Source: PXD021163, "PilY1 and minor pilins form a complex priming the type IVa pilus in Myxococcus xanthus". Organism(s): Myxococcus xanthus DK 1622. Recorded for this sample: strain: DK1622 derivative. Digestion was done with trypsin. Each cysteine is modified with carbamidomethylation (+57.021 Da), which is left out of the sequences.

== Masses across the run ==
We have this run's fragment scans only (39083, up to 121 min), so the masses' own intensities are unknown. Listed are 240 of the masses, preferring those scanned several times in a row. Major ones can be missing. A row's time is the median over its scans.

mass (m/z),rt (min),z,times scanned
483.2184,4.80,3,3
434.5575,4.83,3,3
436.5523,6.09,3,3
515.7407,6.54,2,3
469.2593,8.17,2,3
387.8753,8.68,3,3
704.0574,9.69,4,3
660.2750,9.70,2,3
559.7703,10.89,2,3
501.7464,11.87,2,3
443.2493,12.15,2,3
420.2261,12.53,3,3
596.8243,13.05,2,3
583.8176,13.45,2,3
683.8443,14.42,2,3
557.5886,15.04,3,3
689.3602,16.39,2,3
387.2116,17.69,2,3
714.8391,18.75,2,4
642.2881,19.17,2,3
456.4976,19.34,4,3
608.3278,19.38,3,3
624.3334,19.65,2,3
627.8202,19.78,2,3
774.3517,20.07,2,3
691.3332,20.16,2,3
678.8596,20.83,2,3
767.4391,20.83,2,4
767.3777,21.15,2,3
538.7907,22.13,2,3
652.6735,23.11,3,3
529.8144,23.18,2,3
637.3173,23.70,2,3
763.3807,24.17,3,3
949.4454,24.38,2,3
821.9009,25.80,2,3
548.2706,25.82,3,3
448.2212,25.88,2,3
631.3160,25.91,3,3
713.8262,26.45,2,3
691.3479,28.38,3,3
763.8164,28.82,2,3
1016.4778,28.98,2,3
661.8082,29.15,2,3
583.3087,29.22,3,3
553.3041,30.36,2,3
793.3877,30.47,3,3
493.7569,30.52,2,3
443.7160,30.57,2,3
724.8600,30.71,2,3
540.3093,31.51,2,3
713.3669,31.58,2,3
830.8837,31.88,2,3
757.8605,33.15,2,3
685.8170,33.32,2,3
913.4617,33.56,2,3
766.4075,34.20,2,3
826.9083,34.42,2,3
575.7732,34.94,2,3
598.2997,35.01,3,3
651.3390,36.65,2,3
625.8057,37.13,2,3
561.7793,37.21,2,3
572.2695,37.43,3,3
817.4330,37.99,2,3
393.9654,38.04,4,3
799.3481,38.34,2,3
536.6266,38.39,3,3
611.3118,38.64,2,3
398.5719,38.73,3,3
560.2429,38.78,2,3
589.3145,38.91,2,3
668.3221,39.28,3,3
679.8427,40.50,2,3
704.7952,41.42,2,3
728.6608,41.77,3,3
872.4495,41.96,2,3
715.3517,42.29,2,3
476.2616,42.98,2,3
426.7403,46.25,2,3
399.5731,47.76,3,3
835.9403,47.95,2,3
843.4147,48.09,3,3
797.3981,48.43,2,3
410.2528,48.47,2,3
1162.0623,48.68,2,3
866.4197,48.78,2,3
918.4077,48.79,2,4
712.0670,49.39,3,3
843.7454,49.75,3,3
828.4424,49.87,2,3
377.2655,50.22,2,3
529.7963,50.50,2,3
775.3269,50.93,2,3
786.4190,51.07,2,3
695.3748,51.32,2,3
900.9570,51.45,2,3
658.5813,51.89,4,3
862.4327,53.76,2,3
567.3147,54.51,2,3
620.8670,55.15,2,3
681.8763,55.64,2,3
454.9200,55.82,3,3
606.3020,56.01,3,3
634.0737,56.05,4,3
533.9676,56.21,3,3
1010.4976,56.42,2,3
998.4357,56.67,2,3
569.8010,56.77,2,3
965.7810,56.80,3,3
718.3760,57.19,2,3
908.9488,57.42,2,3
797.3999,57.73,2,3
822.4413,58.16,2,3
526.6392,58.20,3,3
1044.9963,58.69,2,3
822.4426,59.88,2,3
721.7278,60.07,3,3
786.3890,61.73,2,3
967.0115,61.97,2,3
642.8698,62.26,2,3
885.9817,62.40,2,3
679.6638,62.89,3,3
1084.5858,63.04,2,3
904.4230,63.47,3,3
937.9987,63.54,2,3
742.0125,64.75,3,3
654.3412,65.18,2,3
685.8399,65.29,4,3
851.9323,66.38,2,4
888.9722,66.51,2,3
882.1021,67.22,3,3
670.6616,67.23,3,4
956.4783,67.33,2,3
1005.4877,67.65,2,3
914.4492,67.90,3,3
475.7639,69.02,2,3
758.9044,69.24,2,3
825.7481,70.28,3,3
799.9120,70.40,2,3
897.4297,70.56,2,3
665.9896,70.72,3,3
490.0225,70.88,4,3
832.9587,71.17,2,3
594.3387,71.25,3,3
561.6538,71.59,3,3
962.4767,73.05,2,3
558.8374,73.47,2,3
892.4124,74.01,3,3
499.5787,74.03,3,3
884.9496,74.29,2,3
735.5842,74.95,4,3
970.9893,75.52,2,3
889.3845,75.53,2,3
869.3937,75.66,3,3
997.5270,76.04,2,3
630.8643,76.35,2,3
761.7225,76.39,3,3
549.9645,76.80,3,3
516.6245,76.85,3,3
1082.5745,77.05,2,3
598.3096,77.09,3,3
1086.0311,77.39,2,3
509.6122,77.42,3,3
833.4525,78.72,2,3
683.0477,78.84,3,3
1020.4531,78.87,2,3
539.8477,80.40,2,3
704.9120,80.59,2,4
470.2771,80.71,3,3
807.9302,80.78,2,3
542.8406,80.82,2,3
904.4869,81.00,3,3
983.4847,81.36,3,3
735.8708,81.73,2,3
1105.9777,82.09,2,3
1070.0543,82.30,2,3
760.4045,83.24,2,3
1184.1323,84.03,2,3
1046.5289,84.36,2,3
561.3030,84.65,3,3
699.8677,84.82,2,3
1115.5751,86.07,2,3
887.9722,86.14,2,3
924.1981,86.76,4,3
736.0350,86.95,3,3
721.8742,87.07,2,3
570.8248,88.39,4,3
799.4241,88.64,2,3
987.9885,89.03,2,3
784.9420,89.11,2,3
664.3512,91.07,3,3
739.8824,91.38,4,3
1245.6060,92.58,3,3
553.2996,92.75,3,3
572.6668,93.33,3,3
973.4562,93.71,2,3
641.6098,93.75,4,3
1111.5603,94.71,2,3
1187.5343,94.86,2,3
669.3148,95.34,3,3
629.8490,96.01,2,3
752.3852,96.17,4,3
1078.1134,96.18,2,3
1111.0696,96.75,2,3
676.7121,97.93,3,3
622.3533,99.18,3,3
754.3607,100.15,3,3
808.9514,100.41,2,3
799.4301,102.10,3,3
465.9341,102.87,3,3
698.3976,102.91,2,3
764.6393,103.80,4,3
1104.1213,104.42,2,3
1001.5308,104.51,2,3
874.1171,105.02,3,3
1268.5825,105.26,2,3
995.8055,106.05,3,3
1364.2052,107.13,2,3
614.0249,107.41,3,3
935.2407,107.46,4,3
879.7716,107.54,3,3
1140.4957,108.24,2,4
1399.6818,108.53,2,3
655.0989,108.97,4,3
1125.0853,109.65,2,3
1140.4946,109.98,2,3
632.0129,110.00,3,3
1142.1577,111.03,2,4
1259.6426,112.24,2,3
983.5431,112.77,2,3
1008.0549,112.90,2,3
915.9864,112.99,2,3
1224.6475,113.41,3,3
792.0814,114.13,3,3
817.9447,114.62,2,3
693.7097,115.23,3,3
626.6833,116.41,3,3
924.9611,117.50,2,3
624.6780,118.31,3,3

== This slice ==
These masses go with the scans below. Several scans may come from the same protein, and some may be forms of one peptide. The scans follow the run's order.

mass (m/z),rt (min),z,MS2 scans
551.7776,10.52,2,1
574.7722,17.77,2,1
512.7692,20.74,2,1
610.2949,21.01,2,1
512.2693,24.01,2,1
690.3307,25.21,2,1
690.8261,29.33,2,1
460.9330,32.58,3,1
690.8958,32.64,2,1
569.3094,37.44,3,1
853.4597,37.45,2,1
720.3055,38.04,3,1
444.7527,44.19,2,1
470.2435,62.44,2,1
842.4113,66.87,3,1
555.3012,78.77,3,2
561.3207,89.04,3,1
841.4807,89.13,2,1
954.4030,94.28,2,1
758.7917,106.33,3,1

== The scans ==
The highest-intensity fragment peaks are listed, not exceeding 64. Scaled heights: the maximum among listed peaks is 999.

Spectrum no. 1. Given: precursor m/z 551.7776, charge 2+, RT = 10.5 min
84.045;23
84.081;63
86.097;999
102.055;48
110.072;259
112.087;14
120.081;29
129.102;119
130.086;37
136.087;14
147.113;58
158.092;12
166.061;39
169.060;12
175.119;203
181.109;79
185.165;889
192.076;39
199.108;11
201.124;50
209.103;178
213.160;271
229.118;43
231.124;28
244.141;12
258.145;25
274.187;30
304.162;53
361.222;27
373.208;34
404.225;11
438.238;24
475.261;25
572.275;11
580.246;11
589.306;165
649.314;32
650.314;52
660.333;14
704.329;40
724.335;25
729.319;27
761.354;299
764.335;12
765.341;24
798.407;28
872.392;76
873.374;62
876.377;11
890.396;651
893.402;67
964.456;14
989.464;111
Best candidate: IVEGDNNSVR - 0.99
Protein: Chaperone protein DnaK (MXAN_2747, Q1D8Q9)
Peak labels: [(86.097, "imm. L/I"), (185.165, "a2"), (890.396, "y8"), (761.354, "y7"), (213.160, "b2"), (175.119, "y1"), (589.306, "y5"), (989.464, "y9"), (872.392, "y8-18"), (873.374, "y8-17"), (201.124, "internal VE-28"), (102.055, "imm. E"), (229.118, "internal VE"), (704.329, "y6"), (274.187, "y2"), (361.222, "y3"), (475.261, "y4"), (84.045, "imm. E-18"), (112.087, "imm. R-17"), (158.092, "y1-17"), (572.275, "y5-17")]

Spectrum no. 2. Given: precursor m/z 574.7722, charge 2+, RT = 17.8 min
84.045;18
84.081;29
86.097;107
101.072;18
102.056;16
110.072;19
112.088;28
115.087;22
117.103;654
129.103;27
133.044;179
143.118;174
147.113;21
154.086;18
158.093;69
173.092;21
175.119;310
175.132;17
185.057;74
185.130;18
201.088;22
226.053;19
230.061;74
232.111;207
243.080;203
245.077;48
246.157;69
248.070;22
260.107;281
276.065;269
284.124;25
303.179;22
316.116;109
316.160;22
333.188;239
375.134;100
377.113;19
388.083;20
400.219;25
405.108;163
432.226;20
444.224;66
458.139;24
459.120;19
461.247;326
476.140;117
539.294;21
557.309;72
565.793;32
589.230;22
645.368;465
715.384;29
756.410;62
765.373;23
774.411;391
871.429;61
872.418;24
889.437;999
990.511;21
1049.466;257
Best candidate: VCDEALQSAR - 0.99
Protein: Chaperone protein DnaK (MXAN_2747, Q1D8Q9)
Peak labels: [(889.437, "y8"), (645.368, "y6"), (774.411, "y7"), (461.247, "y4"), (175.119, "y1"), (260.107, "b2"), (276.065, "internal CD"), (1049.466, "y9"), (333.188, "y3"), (232.111, "a2"), (133.044, "imm. C(cam)"), (405.108, "internal CDE"), (316.116, "internal DEA"), (86.097, "imm. L/I"), (375.134, "b3"), (557.309, "y5-17"), (246.157, "y2"), (158.093, "y1-17"), (444.224, "y4-17"), (871.429, "y8-18"), (245.077, "internal DE"), (112.088, "imm. R-17"), (400.219, "internal ALQS"), (872.418, "y8-17"), (248.070, "internal CD-28"), (201.088, "internal EA"), (316.160, "y3-17"), (173.092, "internal EA-28"), (185.130, "internal AL"), (84.045, "imm. E-18"), (101.072, "imm. Q"), (102.056, "imm. E")]

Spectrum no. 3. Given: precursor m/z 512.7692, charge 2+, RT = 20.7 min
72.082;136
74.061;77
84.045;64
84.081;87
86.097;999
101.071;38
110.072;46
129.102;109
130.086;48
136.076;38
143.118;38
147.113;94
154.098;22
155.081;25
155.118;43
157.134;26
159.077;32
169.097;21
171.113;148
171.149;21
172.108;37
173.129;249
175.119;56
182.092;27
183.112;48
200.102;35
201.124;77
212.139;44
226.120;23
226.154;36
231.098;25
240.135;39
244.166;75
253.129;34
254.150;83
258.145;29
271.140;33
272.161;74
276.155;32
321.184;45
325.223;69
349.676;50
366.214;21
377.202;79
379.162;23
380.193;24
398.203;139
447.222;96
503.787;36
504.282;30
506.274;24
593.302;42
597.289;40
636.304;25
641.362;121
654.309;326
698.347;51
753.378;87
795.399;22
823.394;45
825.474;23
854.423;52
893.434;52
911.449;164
Best candidate: IGTVGGYTEK - 0.99
Protein: Chaperone protein DnaK (MXAN_2747, Q1D8Q9)
Peak labels: [(86.097, "imm. L/I"), (654.309, "y6"), (173.129, "internal TV-28"), (911.449, "y9"), (171.113, "b2"), (72.082, "imm. V"), (129.102, "y1-18"), (447.222, "y9-18(2+)"), (147.113, "y1"), (753.378, "y7"), (84.081, "imm. K-17"), (254.150, "b3-18"), (377.202, "y3"), (74.061, "imm. T"), (201.124, "internal TV"), (244.166, "a3"), (272.161, "b3"), (84.045, "imm. E-18"), (893.434, "y9-18"), (854.423, "y8"), (130.086, "y1-17"), (183.112, "internal TV-18"), (597.289, "y5"), (136.076, "imm. Y"), (143.118, "a2"), (276.155, "y2"), (159.077, "internal GT"), (258.145, "y2-18"), (231.098, "internal TE"), (636.304, "y6-18"), (379.162, "internal GGYT")]

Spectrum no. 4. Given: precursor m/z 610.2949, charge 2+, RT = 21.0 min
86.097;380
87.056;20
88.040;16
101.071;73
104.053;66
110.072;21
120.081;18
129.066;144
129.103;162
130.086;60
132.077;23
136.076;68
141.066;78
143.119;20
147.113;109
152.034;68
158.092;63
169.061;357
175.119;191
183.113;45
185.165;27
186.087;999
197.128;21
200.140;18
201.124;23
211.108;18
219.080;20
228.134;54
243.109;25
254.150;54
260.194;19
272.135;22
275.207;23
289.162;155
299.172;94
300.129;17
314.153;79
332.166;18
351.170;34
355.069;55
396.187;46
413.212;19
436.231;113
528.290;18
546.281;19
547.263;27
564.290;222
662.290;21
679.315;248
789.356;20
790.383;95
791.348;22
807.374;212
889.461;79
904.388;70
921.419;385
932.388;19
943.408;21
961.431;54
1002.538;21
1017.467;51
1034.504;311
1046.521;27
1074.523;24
Best candidate: GQLNQDQFNR - 0.99
Protein: Chaperone protein DnaK (MXAN_2747, Q1D8Q9)
Peak labels: [(186.087, "b2"), (921.419, "y7"), (86.097, "imm. L/I"), (169.061, "b2-17"), (1034.504, "y8"), (679.315, "y5"), (564.290, "y4"), (807.374, "y6"), (175.119, "y1"), (289.162, "y2"), (436.231, "y3"), (299.172, "b3"), (101.071, "imm. Q"), (904.388, "y7-17"), (158.092, "a2"), (228.134, "internal LN"), (1017.467, "y8-17"), (396.187, "b4-17"), (547.263, "y4-17"), (243.109, "internal NQ"), (272.135, "y2-17"), (662.290, "y5-17"), (87.056, "imm. N"), (413.212, "b4"), (546.281, "y4-18"), (200.140, "internal LN-28"), (120.081, "imm. F"), (88.040, "imm. D")]

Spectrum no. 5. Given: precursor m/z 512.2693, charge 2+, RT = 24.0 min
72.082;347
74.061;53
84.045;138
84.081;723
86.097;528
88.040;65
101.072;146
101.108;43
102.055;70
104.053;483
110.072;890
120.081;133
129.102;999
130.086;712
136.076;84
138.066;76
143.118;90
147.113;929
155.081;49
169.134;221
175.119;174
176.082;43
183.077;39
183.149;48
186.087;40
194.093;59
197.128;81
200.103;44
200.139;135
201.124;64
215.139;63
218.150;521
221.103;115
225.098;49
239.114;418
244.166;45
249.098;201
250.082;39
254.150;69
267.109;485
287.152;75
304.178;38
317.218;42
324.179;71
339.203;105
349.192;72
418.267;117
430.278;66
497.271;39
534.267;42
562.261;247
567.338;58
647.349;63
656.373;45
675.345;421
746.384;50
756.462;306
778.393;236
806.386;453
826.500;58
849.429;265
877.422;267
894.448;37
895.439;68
Best candidate: FREELMAK - 0.99
Protein: ATP synthase subunit b (atpF, Q1DF98)
Peak labels: [(129.102, "y1-18"), (147.113, "y1"), (84.081, "imm. K-17"), (130.086, "y1-17"), (86.097, "imm. L/I"), (218.150, "y2"), (104.053, "imm. M"), (806.386, "b6"), (675.345, "b5"), (877.422, "b7"), (849.429, "a7"), (562.261, "b4"), (778.393, "a6"), (84.045, "imm. E-18"), (200.139, "y2-18"), (120.081, "imm. F"), (287.152, "b2-17"), (349.192, "y3"), (102.055, "imm. E"), (201.124, "y2-17"), (647.349, "a5"), (101.108, "imm. K"), (534.267, "a4"), (304.178, "b2")]

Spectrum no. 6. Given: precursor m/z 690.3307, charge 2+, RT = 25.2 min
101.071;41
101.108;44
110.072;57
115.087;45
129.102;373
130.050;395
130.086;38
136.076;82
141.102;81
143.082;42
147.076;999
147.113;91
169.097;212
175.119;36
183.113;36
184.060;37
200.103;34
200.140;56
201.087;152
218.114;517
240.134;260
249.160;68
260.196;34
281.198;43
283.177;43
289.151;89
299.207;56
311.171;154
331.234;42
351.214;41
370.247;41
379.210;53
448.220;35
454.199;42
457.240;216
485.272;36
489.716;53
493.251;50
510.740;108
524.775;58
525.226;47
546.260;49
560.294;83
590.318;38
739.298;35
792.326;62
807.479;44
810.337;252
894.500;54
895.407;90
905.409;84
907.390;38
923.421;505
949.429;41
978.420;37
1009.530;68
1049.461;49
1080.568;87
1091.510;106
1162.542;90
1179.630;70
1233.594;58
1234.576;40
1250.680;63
Best candidate: LAGHNSDDLPAAAQ - 0.99
Protein: Chaperone protein DnaK (MXAN_2747, Q1D8Q9)
Peak labels: [(147.076, "y1"), (218.114, "y2"), (923.421, "b9"), (130.050, "y1-17"), (240.134, "internal PAA"), (810.337, "b8"), (457.240, "y5"), (169.097, "internal PA"), (311.171, "internal PAAA"), (201.087, "y2-17"), (510.740, "b10(2+)"), (1091.510, "b11"), (1162.542, "b12"), (289.151, "y3"), (905.409, "b9-18"), (141.102, "internal PA-28"), (792.326, "b8-18"), (1233.594, "b13"), (110.072, "imm. H"), (379.210, "b4"), (493.251, "b5"), (546.260, "b11(2+)"), (115.087, "internal AA-28"), (143.082, "internal AA"), (101.071, "imm. Q"), (351.214, "a4"), (200.103, "y2-18")]
Another precursor seems to contribute: KAVADSPHLEALK, 2+, precursor 689.89. Ions: y1 147.113, b2 200.140, y2 260.196, b3 299.207, y3 331.234, b4 370.247, b5 485.272, y8 894.500, y9 1009.530, y10 1080.568, y11 1179.630, y12 1250.680

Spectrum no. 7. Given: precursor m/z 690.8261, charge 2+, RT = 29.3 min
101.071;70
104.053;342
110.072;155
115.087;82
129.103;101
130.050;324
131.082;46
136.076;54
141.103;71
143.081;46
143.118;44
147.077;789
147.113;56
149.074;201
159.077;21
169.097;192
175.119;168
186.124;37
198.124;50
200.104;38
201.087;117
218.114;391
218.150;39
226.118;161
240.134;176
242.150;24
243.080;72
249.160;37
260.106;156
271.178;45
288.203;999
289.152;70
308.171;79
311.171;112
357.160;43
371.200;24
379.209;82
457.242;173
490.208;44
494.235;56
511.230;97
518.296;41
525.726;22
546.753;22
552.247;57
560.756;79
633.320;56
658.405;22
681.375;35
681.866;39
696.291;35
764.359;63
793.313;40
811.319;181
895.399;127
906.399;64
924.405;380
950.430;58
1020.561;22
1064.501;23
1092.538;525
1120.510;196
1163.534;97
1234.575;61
Against scan 6, the neutral mass is about 0.99 Da heavier. Recurring here: scan 6's b4, y1, y2, y3 and y5. Shifted by that mass, divided by the ion's charge: that scan's b5 to 494.235, b8 to 811.319, b9 to 924.405, b10(2+) to 511.230, b11(2+) to 546.753.
Best candidate: LAGHN(+0.98)SDDLPAAAQ - 0.99
Protein: Chaperone protein DnaK (MXAN_2747, Q1D8Q9)
Peak labels: [(147.077, "y1"), (218.114, "y2"), (924.405, "b9"), (130.050, "y1-17"), (811.319, "b8"), (240.134, "internal PAA"), (457.242, "y5"), (110.072, "imm. H"), (201.087, "y2-17"), (311.171, "internal PAAA"), (1163.534, "b12"), (511.230, "b10(2+)"), (379.209, "b4"), (289.152, "y3"), (101.071, "imm. Q"), (906.399, "b9-18"), (1234.575, "b13"), (494.235, "b5"), (793.313, "b8-18"), (200.104, "y2-18"), (696.291, "b7"), (242.150, "b3"), (546.753, "b11(2+)")]

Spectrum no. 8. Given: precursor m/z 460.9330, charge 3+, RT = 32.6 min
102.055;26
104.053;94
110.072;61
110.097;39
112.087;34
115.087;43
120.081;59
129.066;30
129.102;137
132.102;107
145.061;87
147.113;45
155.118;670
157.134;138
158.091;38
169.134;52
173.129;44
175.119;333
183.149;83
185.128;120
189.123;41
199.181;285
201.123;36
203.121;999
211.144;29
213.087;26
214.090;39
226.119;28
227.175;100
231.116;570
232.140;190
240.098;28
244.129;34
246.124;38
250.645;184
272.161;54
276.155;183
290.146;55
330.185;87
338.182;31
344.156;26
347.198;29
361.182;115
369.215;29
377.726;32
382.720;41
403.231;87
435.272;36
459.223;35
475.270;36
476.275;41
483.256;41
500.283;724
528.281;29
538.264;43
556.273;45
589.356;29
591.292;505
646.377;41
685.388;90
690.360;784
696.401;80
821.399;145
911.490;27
Best candidate: IIDKNTPVPIDR - 0.99
Protein: Chaperone protein DnaK (MXAN_2747, Q1D8Q9)
Peak labels: [(500.283, "y4"), (175.119, "y1"), (199.181, "a2"), (250.645, "y4(2+)"), (227.175, "b2"), (685.388, "b6"), (403.231, "y3"), (696.401, "y6"), (290.146, "y2"), (483.256, "y4-17"), (382.720, "b7-18(2+)"), (158.091, "y1-17"), (459.223, "internal DKNT"), (112.087, "imm. R-17"), (911.490, "y8")]

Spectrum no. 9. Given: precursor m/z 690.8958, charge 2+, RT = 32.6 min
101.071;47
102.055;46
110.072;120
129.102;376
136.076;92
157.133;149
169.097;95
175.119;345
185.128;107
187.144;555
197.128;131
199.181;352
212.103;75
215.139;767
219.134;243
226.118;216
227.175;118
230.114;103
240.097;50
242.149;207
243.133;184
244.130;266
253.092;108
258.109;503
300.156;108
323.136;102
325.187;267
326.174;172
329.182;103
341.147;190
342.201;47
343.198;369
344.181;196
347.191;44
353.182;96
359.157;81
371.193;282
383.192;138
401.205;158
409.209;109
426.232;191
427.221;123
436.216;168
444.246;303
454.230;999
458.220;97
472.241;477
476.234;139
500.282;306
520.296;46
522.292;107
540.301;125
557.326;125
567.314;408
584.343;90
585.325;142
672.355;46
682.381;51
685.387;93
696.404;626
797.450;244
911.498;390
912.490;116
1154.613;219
The same neutral mass as scan 8, in a different charge state and at about the same time. The peaks in common include that scan's b2, b6, y1, y4, y6 and y8.
Best candidate: IIDKNTPVPIDR - 0.99
Protein: Chaperone protein DnaK (MXAN_2747, Q1D8Q9)
Peak labels: [(696.404, "y6"), (567.314, "b5-17"), (911.498, "y8"), (343.198, "b6(2+)"), (199.181, "a2"), (175.119, "y1"), (500.282, "y4"), (797.450, "y7"), (1154.613, "y10"), (326.174, "internal PID"), (227.175, "b2"), (522.292, "internal PVPID"), (685.387, "b6"), (584.343, "b5"), (682.381, "precursor-17(2+)"), (342.201, "b3"), (520.296, "y9(2+)")]

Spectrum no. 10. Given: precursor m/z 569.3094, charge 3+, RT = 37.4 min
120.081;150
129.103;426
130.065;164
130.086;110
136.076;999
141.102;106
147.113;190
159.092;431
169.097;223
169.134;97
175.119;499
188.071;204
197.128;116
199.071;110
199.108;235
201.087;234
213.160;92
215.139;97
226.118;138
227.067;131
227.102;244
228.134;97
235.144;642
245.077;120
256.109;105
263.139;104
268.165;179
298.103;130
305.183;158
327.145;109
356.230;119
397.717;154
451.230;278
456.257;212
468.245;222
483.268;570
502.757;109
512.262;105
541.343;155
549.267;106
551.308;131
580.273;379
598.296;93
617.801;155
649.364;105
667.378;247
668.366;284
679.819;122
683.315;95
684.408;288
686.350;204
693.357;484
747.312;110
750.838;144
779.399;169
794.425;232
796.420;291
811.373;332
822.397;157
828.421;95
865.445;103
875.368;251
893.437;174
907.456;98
Best candidate: KNIITNPEQTVYSAK - 0.99
Protein: Chaperone protein DnaK (MXAN_2747, Q1D8Q9)
Peak labels: [(136.076, "imm. Y"), (129.103, "y1-18"), (796.420, "y7"), (684.408, "b6"), (668.366, "y6"), (667.378, "b6-17"), (468.245, "y4"), (147.113, "y1"), (779.399, "y7-17"), (305.183, "y3"), (226.118, "b2-17"), (356.230, "b3"), (130.086, "y1-17"), (502.757, "y9-18(2+)"), (907.456, "y8-18")]

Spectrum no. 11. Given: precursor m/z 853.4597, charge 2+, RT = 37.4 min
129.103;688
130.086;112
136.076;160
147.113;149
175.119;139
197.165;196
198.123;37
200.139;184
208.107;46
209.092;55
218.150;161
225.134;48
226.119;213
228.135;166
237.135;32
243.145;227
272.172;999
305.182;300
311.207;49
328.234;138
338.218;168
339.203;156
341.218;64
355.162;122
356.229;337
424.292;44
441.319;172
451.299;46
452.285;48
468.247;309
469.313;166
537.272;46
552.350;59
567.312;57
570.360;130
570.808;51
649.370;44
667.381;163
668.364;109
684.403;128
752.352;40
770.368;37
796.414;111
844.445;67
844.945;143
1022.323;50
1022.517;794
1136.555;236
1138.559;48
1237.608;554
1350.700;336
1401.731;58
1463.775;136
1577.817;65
Same neutral mass as scan 10, at another charge and at about the same time. Recurring here: that scan's b3, b6, y1, y3, y4, y6 and y7.
Best candidate: KNIITNPEQTVYSAK - 0.99
Protein: Chaperone protein DnaK (MXAN_2747, Q1D8Q9)
Peak labels: [(1022.517, "y9"), (129.103, "y1-18"), (1237.608, "y11"), (356.229, "b3"), (1350.700, "y12"), (468.247, "y4"), (305.182, "y3"), (1136.555, "y10"), (243.145, "b2"), (226.119, "b2-17"), (200.139, "y2-18"), (441.319, "a4"), (338.218, "b3-18"), (228.135, "internal NI"), (469.313, "b4"), (667.381, "b6-17"), (218.150, "y2"), (136.076, "imm. Y"), (339.203, "b3-17"), (147.113, "y1"), (844.945, "precursor-17(2+)"), (328.234, "a3"), (1463.775, "y13"), (570.360, "b5"), (684.403, "b6"), (355.162, "internal PEQ"), (130.086, "y1-17"), (796.414, "y7"), (668.364, "y6"), (844.445, "precursor-18(2+)"), (1577.817, "y14"), (341.218, "internal NII"), (552.350, "b5-18"), (1401.731, "b12"), (567.312, "y5"), (225.134, "b2-18"), (452.285, "b4-17"), (451.299, "b4-18")]

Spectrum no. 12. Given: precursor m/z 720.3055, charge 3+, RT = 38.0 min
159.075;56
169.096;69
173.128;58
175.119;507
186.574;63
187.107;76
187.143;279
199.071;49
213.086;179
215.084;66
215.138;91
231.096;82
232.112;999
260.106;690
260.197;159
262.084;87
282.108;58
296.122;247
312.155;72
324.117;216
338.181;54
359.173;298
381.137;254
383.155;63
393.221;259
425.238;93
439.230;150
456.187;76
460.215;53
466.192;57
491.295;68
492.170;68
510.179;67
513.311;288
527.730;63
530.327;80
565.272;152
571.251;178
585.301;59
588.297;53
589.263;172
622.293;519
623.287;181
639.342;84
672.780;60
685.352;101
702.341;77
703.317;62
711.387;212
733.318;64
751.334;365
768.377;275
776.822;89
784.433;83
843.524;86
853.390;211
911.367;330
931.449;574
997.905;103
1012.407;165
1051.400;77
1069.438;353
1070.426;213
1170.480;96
Best candidate: no peptide assigned

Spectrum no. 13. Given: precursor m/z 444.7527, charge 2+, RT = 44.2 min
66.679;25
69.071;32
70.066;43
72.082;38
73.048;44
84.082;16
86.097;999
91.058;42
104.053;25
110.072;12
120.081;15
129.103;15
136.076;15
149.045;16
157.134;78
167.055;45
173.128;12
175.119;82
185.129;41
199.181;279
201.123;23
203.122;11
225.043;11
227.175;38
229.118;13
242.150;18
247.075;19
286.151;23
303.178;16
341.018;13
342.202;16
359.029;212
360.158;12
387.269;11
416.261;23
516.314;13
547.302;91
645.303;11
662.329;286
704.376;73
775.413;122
Best candidate: IAGMEVLR - 0.90
Protein: Chaperone protein DnaK (MXAN_2747, Q1D8Q9)
Peak labels: [(86.097, "imm. L/I"), (775.413, "y7"), (175.119, "y1"), (157.134, "a2"), (704.376, "y6"), (185.129, "b2"), (72.082, "imm. V"), (104.053, "imm. M"), (201.123, "internal EV-28"), (242.150, "b3"), (516.314, "y4"), (229.118, "internal EV"), (360.158, "internal MEV"), (387.269, "y3")]
Another precursor seems to contribute: IIDMLQR, 2+, precursor 444.75. Ions: b2 227.175, y2 303.178, b3 342.202, y3 416.261, y4 547.302, y5 662.329

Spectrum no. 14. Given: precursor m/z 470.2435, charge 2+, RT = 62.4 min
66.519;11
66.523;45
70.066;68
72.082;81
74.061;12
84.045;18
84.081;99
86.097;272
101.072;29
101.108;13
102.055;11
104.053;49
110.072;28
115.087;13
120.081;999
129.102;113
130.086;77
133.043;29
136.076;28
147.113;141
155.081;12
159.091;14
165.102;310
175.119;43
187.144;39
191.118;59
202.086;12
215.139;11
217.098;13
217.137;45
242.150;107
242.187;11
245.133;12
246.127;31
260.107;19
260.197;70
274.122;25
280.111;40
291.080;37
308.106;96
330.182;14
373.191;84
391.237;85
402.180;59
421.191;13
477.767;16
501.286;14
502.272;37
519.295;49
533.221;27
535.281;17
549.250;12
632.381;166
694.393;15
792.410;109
Best candidate: FCLQMLK - 0.99
Protein: Chaperone protein DnaK (MXAN_2747, Q1D8Q9)
Peak labels: [(120.081, "imm. F"), (86.097, "imm. L/I"), (632.381, "y5"), (147.113, "y1"), (129.102, "y1-18"), (792.410, "y6"), (242.150, "internal LQ"), (84.081, "imm. K-17"), (308.106, "b2"), (391.237, "y3"), (373.191, "internal LQM"), (130.086, "y1-17"), (260.197, "y2"), (402.180, "internal CLQ"), (104.053, "imm. M"), (519.295, "y4"), (217.137, "internal ML-28"), (280.111, "a2"), (502.272, "y4-17"), (246.127, "internal CL-28"), (101.072, "imm. Q"), (133.043, "imm. C(cam)"), (533.221, "internal CLQM"), (274.122, "internal CL"), (260.107, "internal QM"), (84.045, "imm. Q-17"), (501.286, "y4-18"), (101.108, "imm. K"), (421.191, "b3"), (245.133, "internal ML"), (549.250, "b4"), (242.187, "y2-18")]

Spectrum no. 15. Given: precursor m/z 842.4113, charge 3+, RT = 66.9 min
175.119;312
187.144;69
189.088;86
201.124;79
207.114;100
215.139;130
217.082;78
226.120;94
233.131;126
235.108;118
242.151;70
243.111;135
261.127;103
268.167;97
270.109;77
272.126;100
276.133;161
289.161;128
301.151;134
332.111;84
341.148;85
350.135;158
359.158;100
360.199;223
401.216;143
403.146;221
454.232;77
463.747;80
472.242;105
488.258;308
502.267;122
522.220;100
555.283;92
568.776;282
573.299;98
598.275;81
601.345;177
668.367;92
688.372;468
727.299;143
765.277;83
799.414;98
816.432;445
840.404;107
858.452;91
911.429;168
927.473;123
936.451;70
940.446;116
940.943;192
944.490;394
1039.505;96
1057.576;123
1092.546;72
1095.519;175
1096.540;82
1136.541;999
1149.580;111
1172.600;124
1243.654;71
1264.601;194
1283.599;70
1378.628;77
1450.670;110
Best candidate: TSTSITLSSGMSEADIQQSIQANR - 0.99
Protein: Chaperone protein DnaK (MXAN_2747, Q1D8Q9)
Peak labels: [(688.372, "y6"), (816.432, "y7"), (944.490, "y8"), (175.119, "y1"), (488.258, "y4"), (360.199, "y3"), (403.146, "internal SEAD"), (601.345, "y5"), (911.429, "y17(2+)"), (289.161, "y2"), (1172.600, "y10"), (927.473, "y8-17"), (1057.576, "y9"), (472.242, "b5-18"), (359.158, "b4-18"), (272.126, "b3-18"), (799.414, "y7-17"), (189.088, "b2"), (463.747, "y8-18(2+)")]

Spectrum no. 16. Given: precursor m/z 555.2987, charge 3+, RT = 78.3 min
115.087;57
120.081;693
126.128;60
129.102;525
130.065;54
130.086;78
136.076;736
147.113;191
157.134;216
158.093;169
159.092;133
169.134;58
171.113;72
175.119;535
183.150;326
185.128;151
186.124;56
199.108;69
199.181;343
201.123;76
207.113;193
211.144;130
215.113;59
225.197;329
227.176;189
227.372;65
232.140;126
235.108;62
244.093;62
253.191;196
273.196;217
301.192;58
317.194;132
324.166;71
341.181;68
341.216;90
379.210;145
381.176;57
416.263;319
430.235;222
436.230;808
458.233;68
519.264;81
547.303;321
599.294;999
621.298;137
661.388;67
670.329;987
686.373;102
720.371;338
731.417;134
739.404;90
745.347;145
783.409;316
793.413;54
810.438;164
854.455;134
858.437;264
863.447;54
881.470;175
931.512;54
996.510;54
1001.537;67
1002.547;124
Best candidate: ILNEPTAAALAYGFGR - 0.70; IINEPTAAALAYGFGR - 0.30
Mass alone cannot separate the I and L versions.
Protein: Chaperone protein DnaK (MXAN_2747, Q1D8Q9)
Peak labels for the leading candidate: [(599.294, "y5"), (670.329, "y6"), (436.230, "y4"), (136.076, "imm. Y"), (120.081, "imm. F"), (175.119, "y1"), (199.181, "a2"), (783.409, "y7"), (157.134, "internal AL-28"), (207.113, "internal AY-28"), (227.176, "b2"), (881.470, "b9"), (158.093, "y1-17"), (810.438, "b8"), (185.128, "internal AL"), (379.210, "y3"), (854.455, "y8"), (232.140, "y2"), (341.216, "b3"), (739.404, "b7"), (171.113, "internal PT-28"), (199.108, "internal PT"), (341.181, "internal PTAA"), (244.093, "internal NE"), (235.108, "internal AY"), (215.113, "y2-17"), (996.510, "y10"), (793.413, "b8-17"), (863.447, "b9-18")]
Another precursor seems to contribute: SVHPEAVPLALMVAAR, 3+, precursor 554.31. Ions: y3 317.194, b3 324.166, y4 416.263, y5 547.303, b6 621.298, b7 720.371, b10 1001.537

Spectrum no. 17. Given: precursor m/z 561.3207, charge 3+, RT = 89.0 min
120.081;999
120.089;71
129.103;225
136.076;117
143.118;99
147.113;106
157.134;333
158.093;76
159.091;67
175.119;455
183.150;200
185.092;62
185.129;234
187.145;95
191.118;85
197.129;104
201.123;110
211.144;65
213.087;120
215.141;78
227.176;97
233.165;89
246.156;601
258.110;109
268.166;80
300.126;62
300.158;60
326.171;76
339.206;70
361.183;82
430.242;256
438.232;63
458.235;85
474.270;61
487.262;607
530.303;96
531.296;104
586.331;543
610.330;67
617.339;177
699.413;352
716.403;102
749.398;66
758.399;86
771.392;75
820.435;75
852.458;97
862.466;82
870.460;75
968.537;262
Best candidate: LTAADIDAVILVGGPTR - 0.99
Protein: Chaperone protein DnaK (MXAN_2747, Q1D8Q9)
Peak labels: [(487.262, "y5"), (586.331, "y6"), (175.119, "y1"), (699.413, "y7"), (430.242, "y4"), (258.110, "internal AAD"), (197.129, "b2-18"), (852.458, "b9-18"), (187.145, "a2"), (268.166, "b3-18"), (215.141, "b2"), (158.093, "y1-17"), (771.392, "b8"), (870.460, "b9"), (339.206, "b4-18"), (300.158, "internal ADI")]

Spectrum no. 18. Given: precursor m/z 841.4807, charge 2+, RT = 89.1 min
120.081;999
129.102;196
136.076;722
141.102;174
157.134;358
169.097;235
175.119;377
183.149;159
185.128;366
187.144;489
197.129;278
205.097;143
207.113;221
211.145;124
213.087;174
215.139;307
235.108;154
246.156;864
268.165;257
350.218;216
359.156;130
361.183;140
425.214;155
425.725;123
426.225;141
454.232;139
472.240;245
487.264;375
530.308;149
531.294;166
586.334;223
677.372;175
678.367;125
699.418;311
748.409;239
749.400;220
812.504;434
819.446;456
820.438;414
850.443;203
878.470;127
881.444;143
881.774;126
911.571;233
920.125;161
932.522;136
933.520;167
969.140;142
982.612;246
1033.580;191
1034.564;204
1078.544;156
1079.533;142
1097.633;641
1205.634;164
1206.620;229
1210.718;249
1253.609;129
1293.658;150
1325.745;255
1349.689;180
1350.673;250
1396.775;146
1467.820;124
Same neutral mass as scan 17, at another charge and at about the same time. Recurring here: that scan's b2, y1, y5, y6 and y7.
Best candidate: LTAADIDAVILVGGPTR - 0.99
Protein: Chaperone protein DnaK (MXAN_2747, Q1D8Q9)
Peak labels: [(1097.633, "y11"), (187.144, "a2"), (812.504, "y8"), (175.119, "y1"), (487.264, "y5"), (699.418, "y7"), (215.139, "b2"), (197.129, "b2-18"), (268.165, "b3-18"), (1325.745, "y13"), (1210.718, "y12"), (982.612, "y10"), (472.240, "b5"), (911.571, "y9"), (586.334, "y6"), (1396.775, "y14"), (454.232, "b5-18"), (359.156, "internal TAAD"), (1467.820, "y15")]

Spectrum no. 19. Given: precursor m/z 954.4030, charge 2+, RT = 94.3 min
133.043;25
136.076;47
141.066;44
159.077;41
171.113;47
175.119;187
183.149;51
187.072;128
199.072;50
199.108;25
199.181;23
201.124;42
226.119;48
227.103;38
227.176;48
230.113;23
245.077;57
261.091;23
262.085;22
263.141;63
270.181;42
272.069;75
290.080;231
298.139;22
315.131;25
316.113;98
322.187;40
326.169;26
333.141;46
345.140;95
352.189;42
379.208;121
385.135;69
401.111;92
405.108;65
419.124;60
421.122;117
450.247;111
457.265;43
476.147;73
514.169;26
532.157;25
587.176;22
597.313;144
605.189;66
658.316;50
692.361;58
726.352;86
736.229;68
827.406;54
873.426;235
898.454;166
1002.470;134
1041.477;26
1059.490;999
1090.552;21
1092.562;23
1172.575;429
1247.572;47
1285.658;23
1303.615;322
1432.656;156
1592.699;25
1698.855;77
Best candidate: ADECEMLGEFEFAGFR - 0.99
Protein: Chaperone protein DnaK (MXAN_2747, Q1D8Q9)
Peak labels: [(1059.490, "y9"), (1172.575, "y10"), (1303.615, "y11"), (873.426, "y7"), (290.080, "internal EC"), (175.119, "y1"), (1432.656, "y12"), (597.313, "y5"), (1002.470, "y8"), (187.072, "b2"), (379.208, "y3"), (421.122, "internal CEM"), (450.247, "y4"), (316.113, "b3"), (401.111, "internal ECE-18"), (726.352, "y6"), (272.069, "internal EC-18"), (476.147, "b4"), (736.229, "b6"), (605.189, "b5"), (405.108, "internal DEC"), (419.124, "internal ECE"), (245.077, "internal DE"), (171.113, "internal LG"), (159.077, "a2"), (322.187, "y2"), (1041.477, "y9-18"), (1592.699, "y13"), (133.043, "imm. C(cam)"), (261.091, "internal EM"), (587.176, "b5-18"), (262.085, "internal EC-28")]

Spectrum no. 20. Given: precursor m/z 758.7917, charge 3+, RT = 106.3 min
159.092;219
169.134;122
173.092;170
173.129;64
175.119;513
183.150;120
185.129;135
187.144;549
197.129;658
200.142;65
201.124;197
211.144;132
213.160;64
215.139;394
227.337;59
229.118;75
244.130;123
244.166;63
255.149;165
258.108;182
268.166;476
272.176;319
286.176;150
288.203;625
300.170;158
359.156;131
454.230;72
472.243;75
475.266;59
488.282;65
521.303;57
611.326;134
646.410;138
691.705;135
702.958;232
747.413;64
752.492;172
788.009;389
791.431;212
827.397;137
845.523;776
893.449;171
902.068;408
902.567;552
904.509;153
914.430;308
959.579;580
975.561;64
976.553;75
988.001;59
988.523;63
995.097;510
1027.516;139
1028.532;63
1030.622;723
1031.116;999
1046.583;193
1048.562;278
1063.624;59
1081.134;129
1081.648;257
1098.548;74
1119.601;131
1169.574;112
Relative to scan 18, the neutral mass is about 592.41 Da heavier. Recurring here: that scan's b2, b5 and y1.
Best candidate: LTAADIDAVILVGGPTRLPIIR - 0.99
Protein: Chaperone protein DnaK (MXAN_2747, Q1D8Q9)
Peak labels: [(1031.116, "y20(2+)+i"), (845.523, "y16(2+)"), (1030.622, "y20(2+)"), (197.129, "b2-18"), (288.203, "y2"), (959.579, "y18(2+)"), (902.567, "y17(2+)+i"), (187.144, "a2"), (175.119, "y1"), (995.097, "y19(2+)"), (268.166, "b3-18"), (902.068, "y17(2+)"), (215.139, "b2"), (788.009, "y15(2+)"), (702.958, "y13(2+)"), (258.108, "internal AAD"), (752.492, "y14(2+)"), (173.092, "internal TA"), (286.176, "b3"), (646.410, "y12(2+)"), (211.144, "internal LP"), (359.156, "internal TAAD"), (1081.134, "y21(2+)"), (244.130, "internal TAA"), (183.150, "internal LP-28"), (472.243, "b5"), (229.118, "internal DI"), (454.230, "b5-18"), (213.160, "internal VI")]
Another precursor seems to contribute: LSPPGSLEPLLAALSSEHADLR, 3+, precursor 758.41. Ions: b2 201.124, y5 611.326, y7 827.397, y8 914.430, y9 1027.516, y10 1098.548

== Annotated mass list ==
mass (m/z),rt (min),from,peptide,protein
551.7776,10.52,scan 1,IVEGDNNSVR,Chaperone protein DnaK (Q1D8Q9)
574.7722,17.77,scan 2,VCDEALQSAR,Chaperone protein DnaK (Q1D8Q9)
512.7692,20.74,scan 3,IGTVGGYTEK,Chaperone protein DnaK (Q1D8Q9)
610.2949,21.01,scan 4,GQLNQDQFNR,Chaperone protein DnaK (Q1D8Q9)
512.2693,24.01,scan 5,FREELMAK,atpF
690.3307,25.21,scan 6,LAGHNSDDLPAAAQ,Chaperone protein DnaK (Q1D8Q9)
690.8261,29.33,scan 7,LAGHN(+0.98)SDDLPAAAQ,Chaperone protein DnaK (Q1D8Q9)
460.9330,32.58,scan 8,IIDKNTPVPIDR,Chaperone protein DnaK (Q1D8Q9)
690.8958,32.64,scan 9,IIDKNTPVPIDR,Chaperone protein DnaK (Q1D8Q9)
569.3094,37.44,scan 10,KNIITNPEQTVYSAK,Chaperone protein DnaK (Q1D8Q9)
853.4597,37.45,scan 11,KNIITNPEQTVYSAK,Chaperone protein DnaK (Q1D8Q9)
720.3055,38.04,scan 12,no label,-
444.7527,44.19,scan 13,IAGMEVLR,Chaperone protein DnaK (Q1D8Q9)
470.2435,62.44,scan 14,FCLQMLK,Chaperone protein DnaK (Q1D8Q9)
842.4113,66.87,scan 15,TSTSITLSSGMSEADIQQSIQANR,Chaperone protein DnaK (Q1D8Q9)
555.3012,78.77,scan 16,ILNEPTAAALAYGFGR (I or L uncertain),Chaperone protein DnaK (Q1D8Q9)
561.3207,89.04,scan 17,LTAADIDAVILVGGPTR,Chaperone protein DnaK (Q1D8Q9)
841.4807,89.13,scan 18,LTAADIDAVILVGGPTR,Chaperone protein DnaK (Q1D8Q9)
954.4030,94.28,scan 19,ADECEMLGEFEFAGFR,Chaperone protein DnaK (Q1D8Q9)
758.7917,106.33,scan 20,LTAADIDAVILVGGPTRLPIIR,Chaperone protein DnaK (Q1D8Q9)

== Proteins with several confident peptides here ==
- Scans 1, 2, 3, 4, 6, 7, 8, 9, 10, 11, 13, 14, 15, 16, 17, 18, 19 and 20: 14 peptides of Chaperone protein DnaK (MXAN_2747, Q1D8Q9). These scans cover residues 58-72, 95-104, 162-185, 254-260, 296-305, 317-348, 399-420, 446-461, 495-518 and 522-535 of its 535 residues.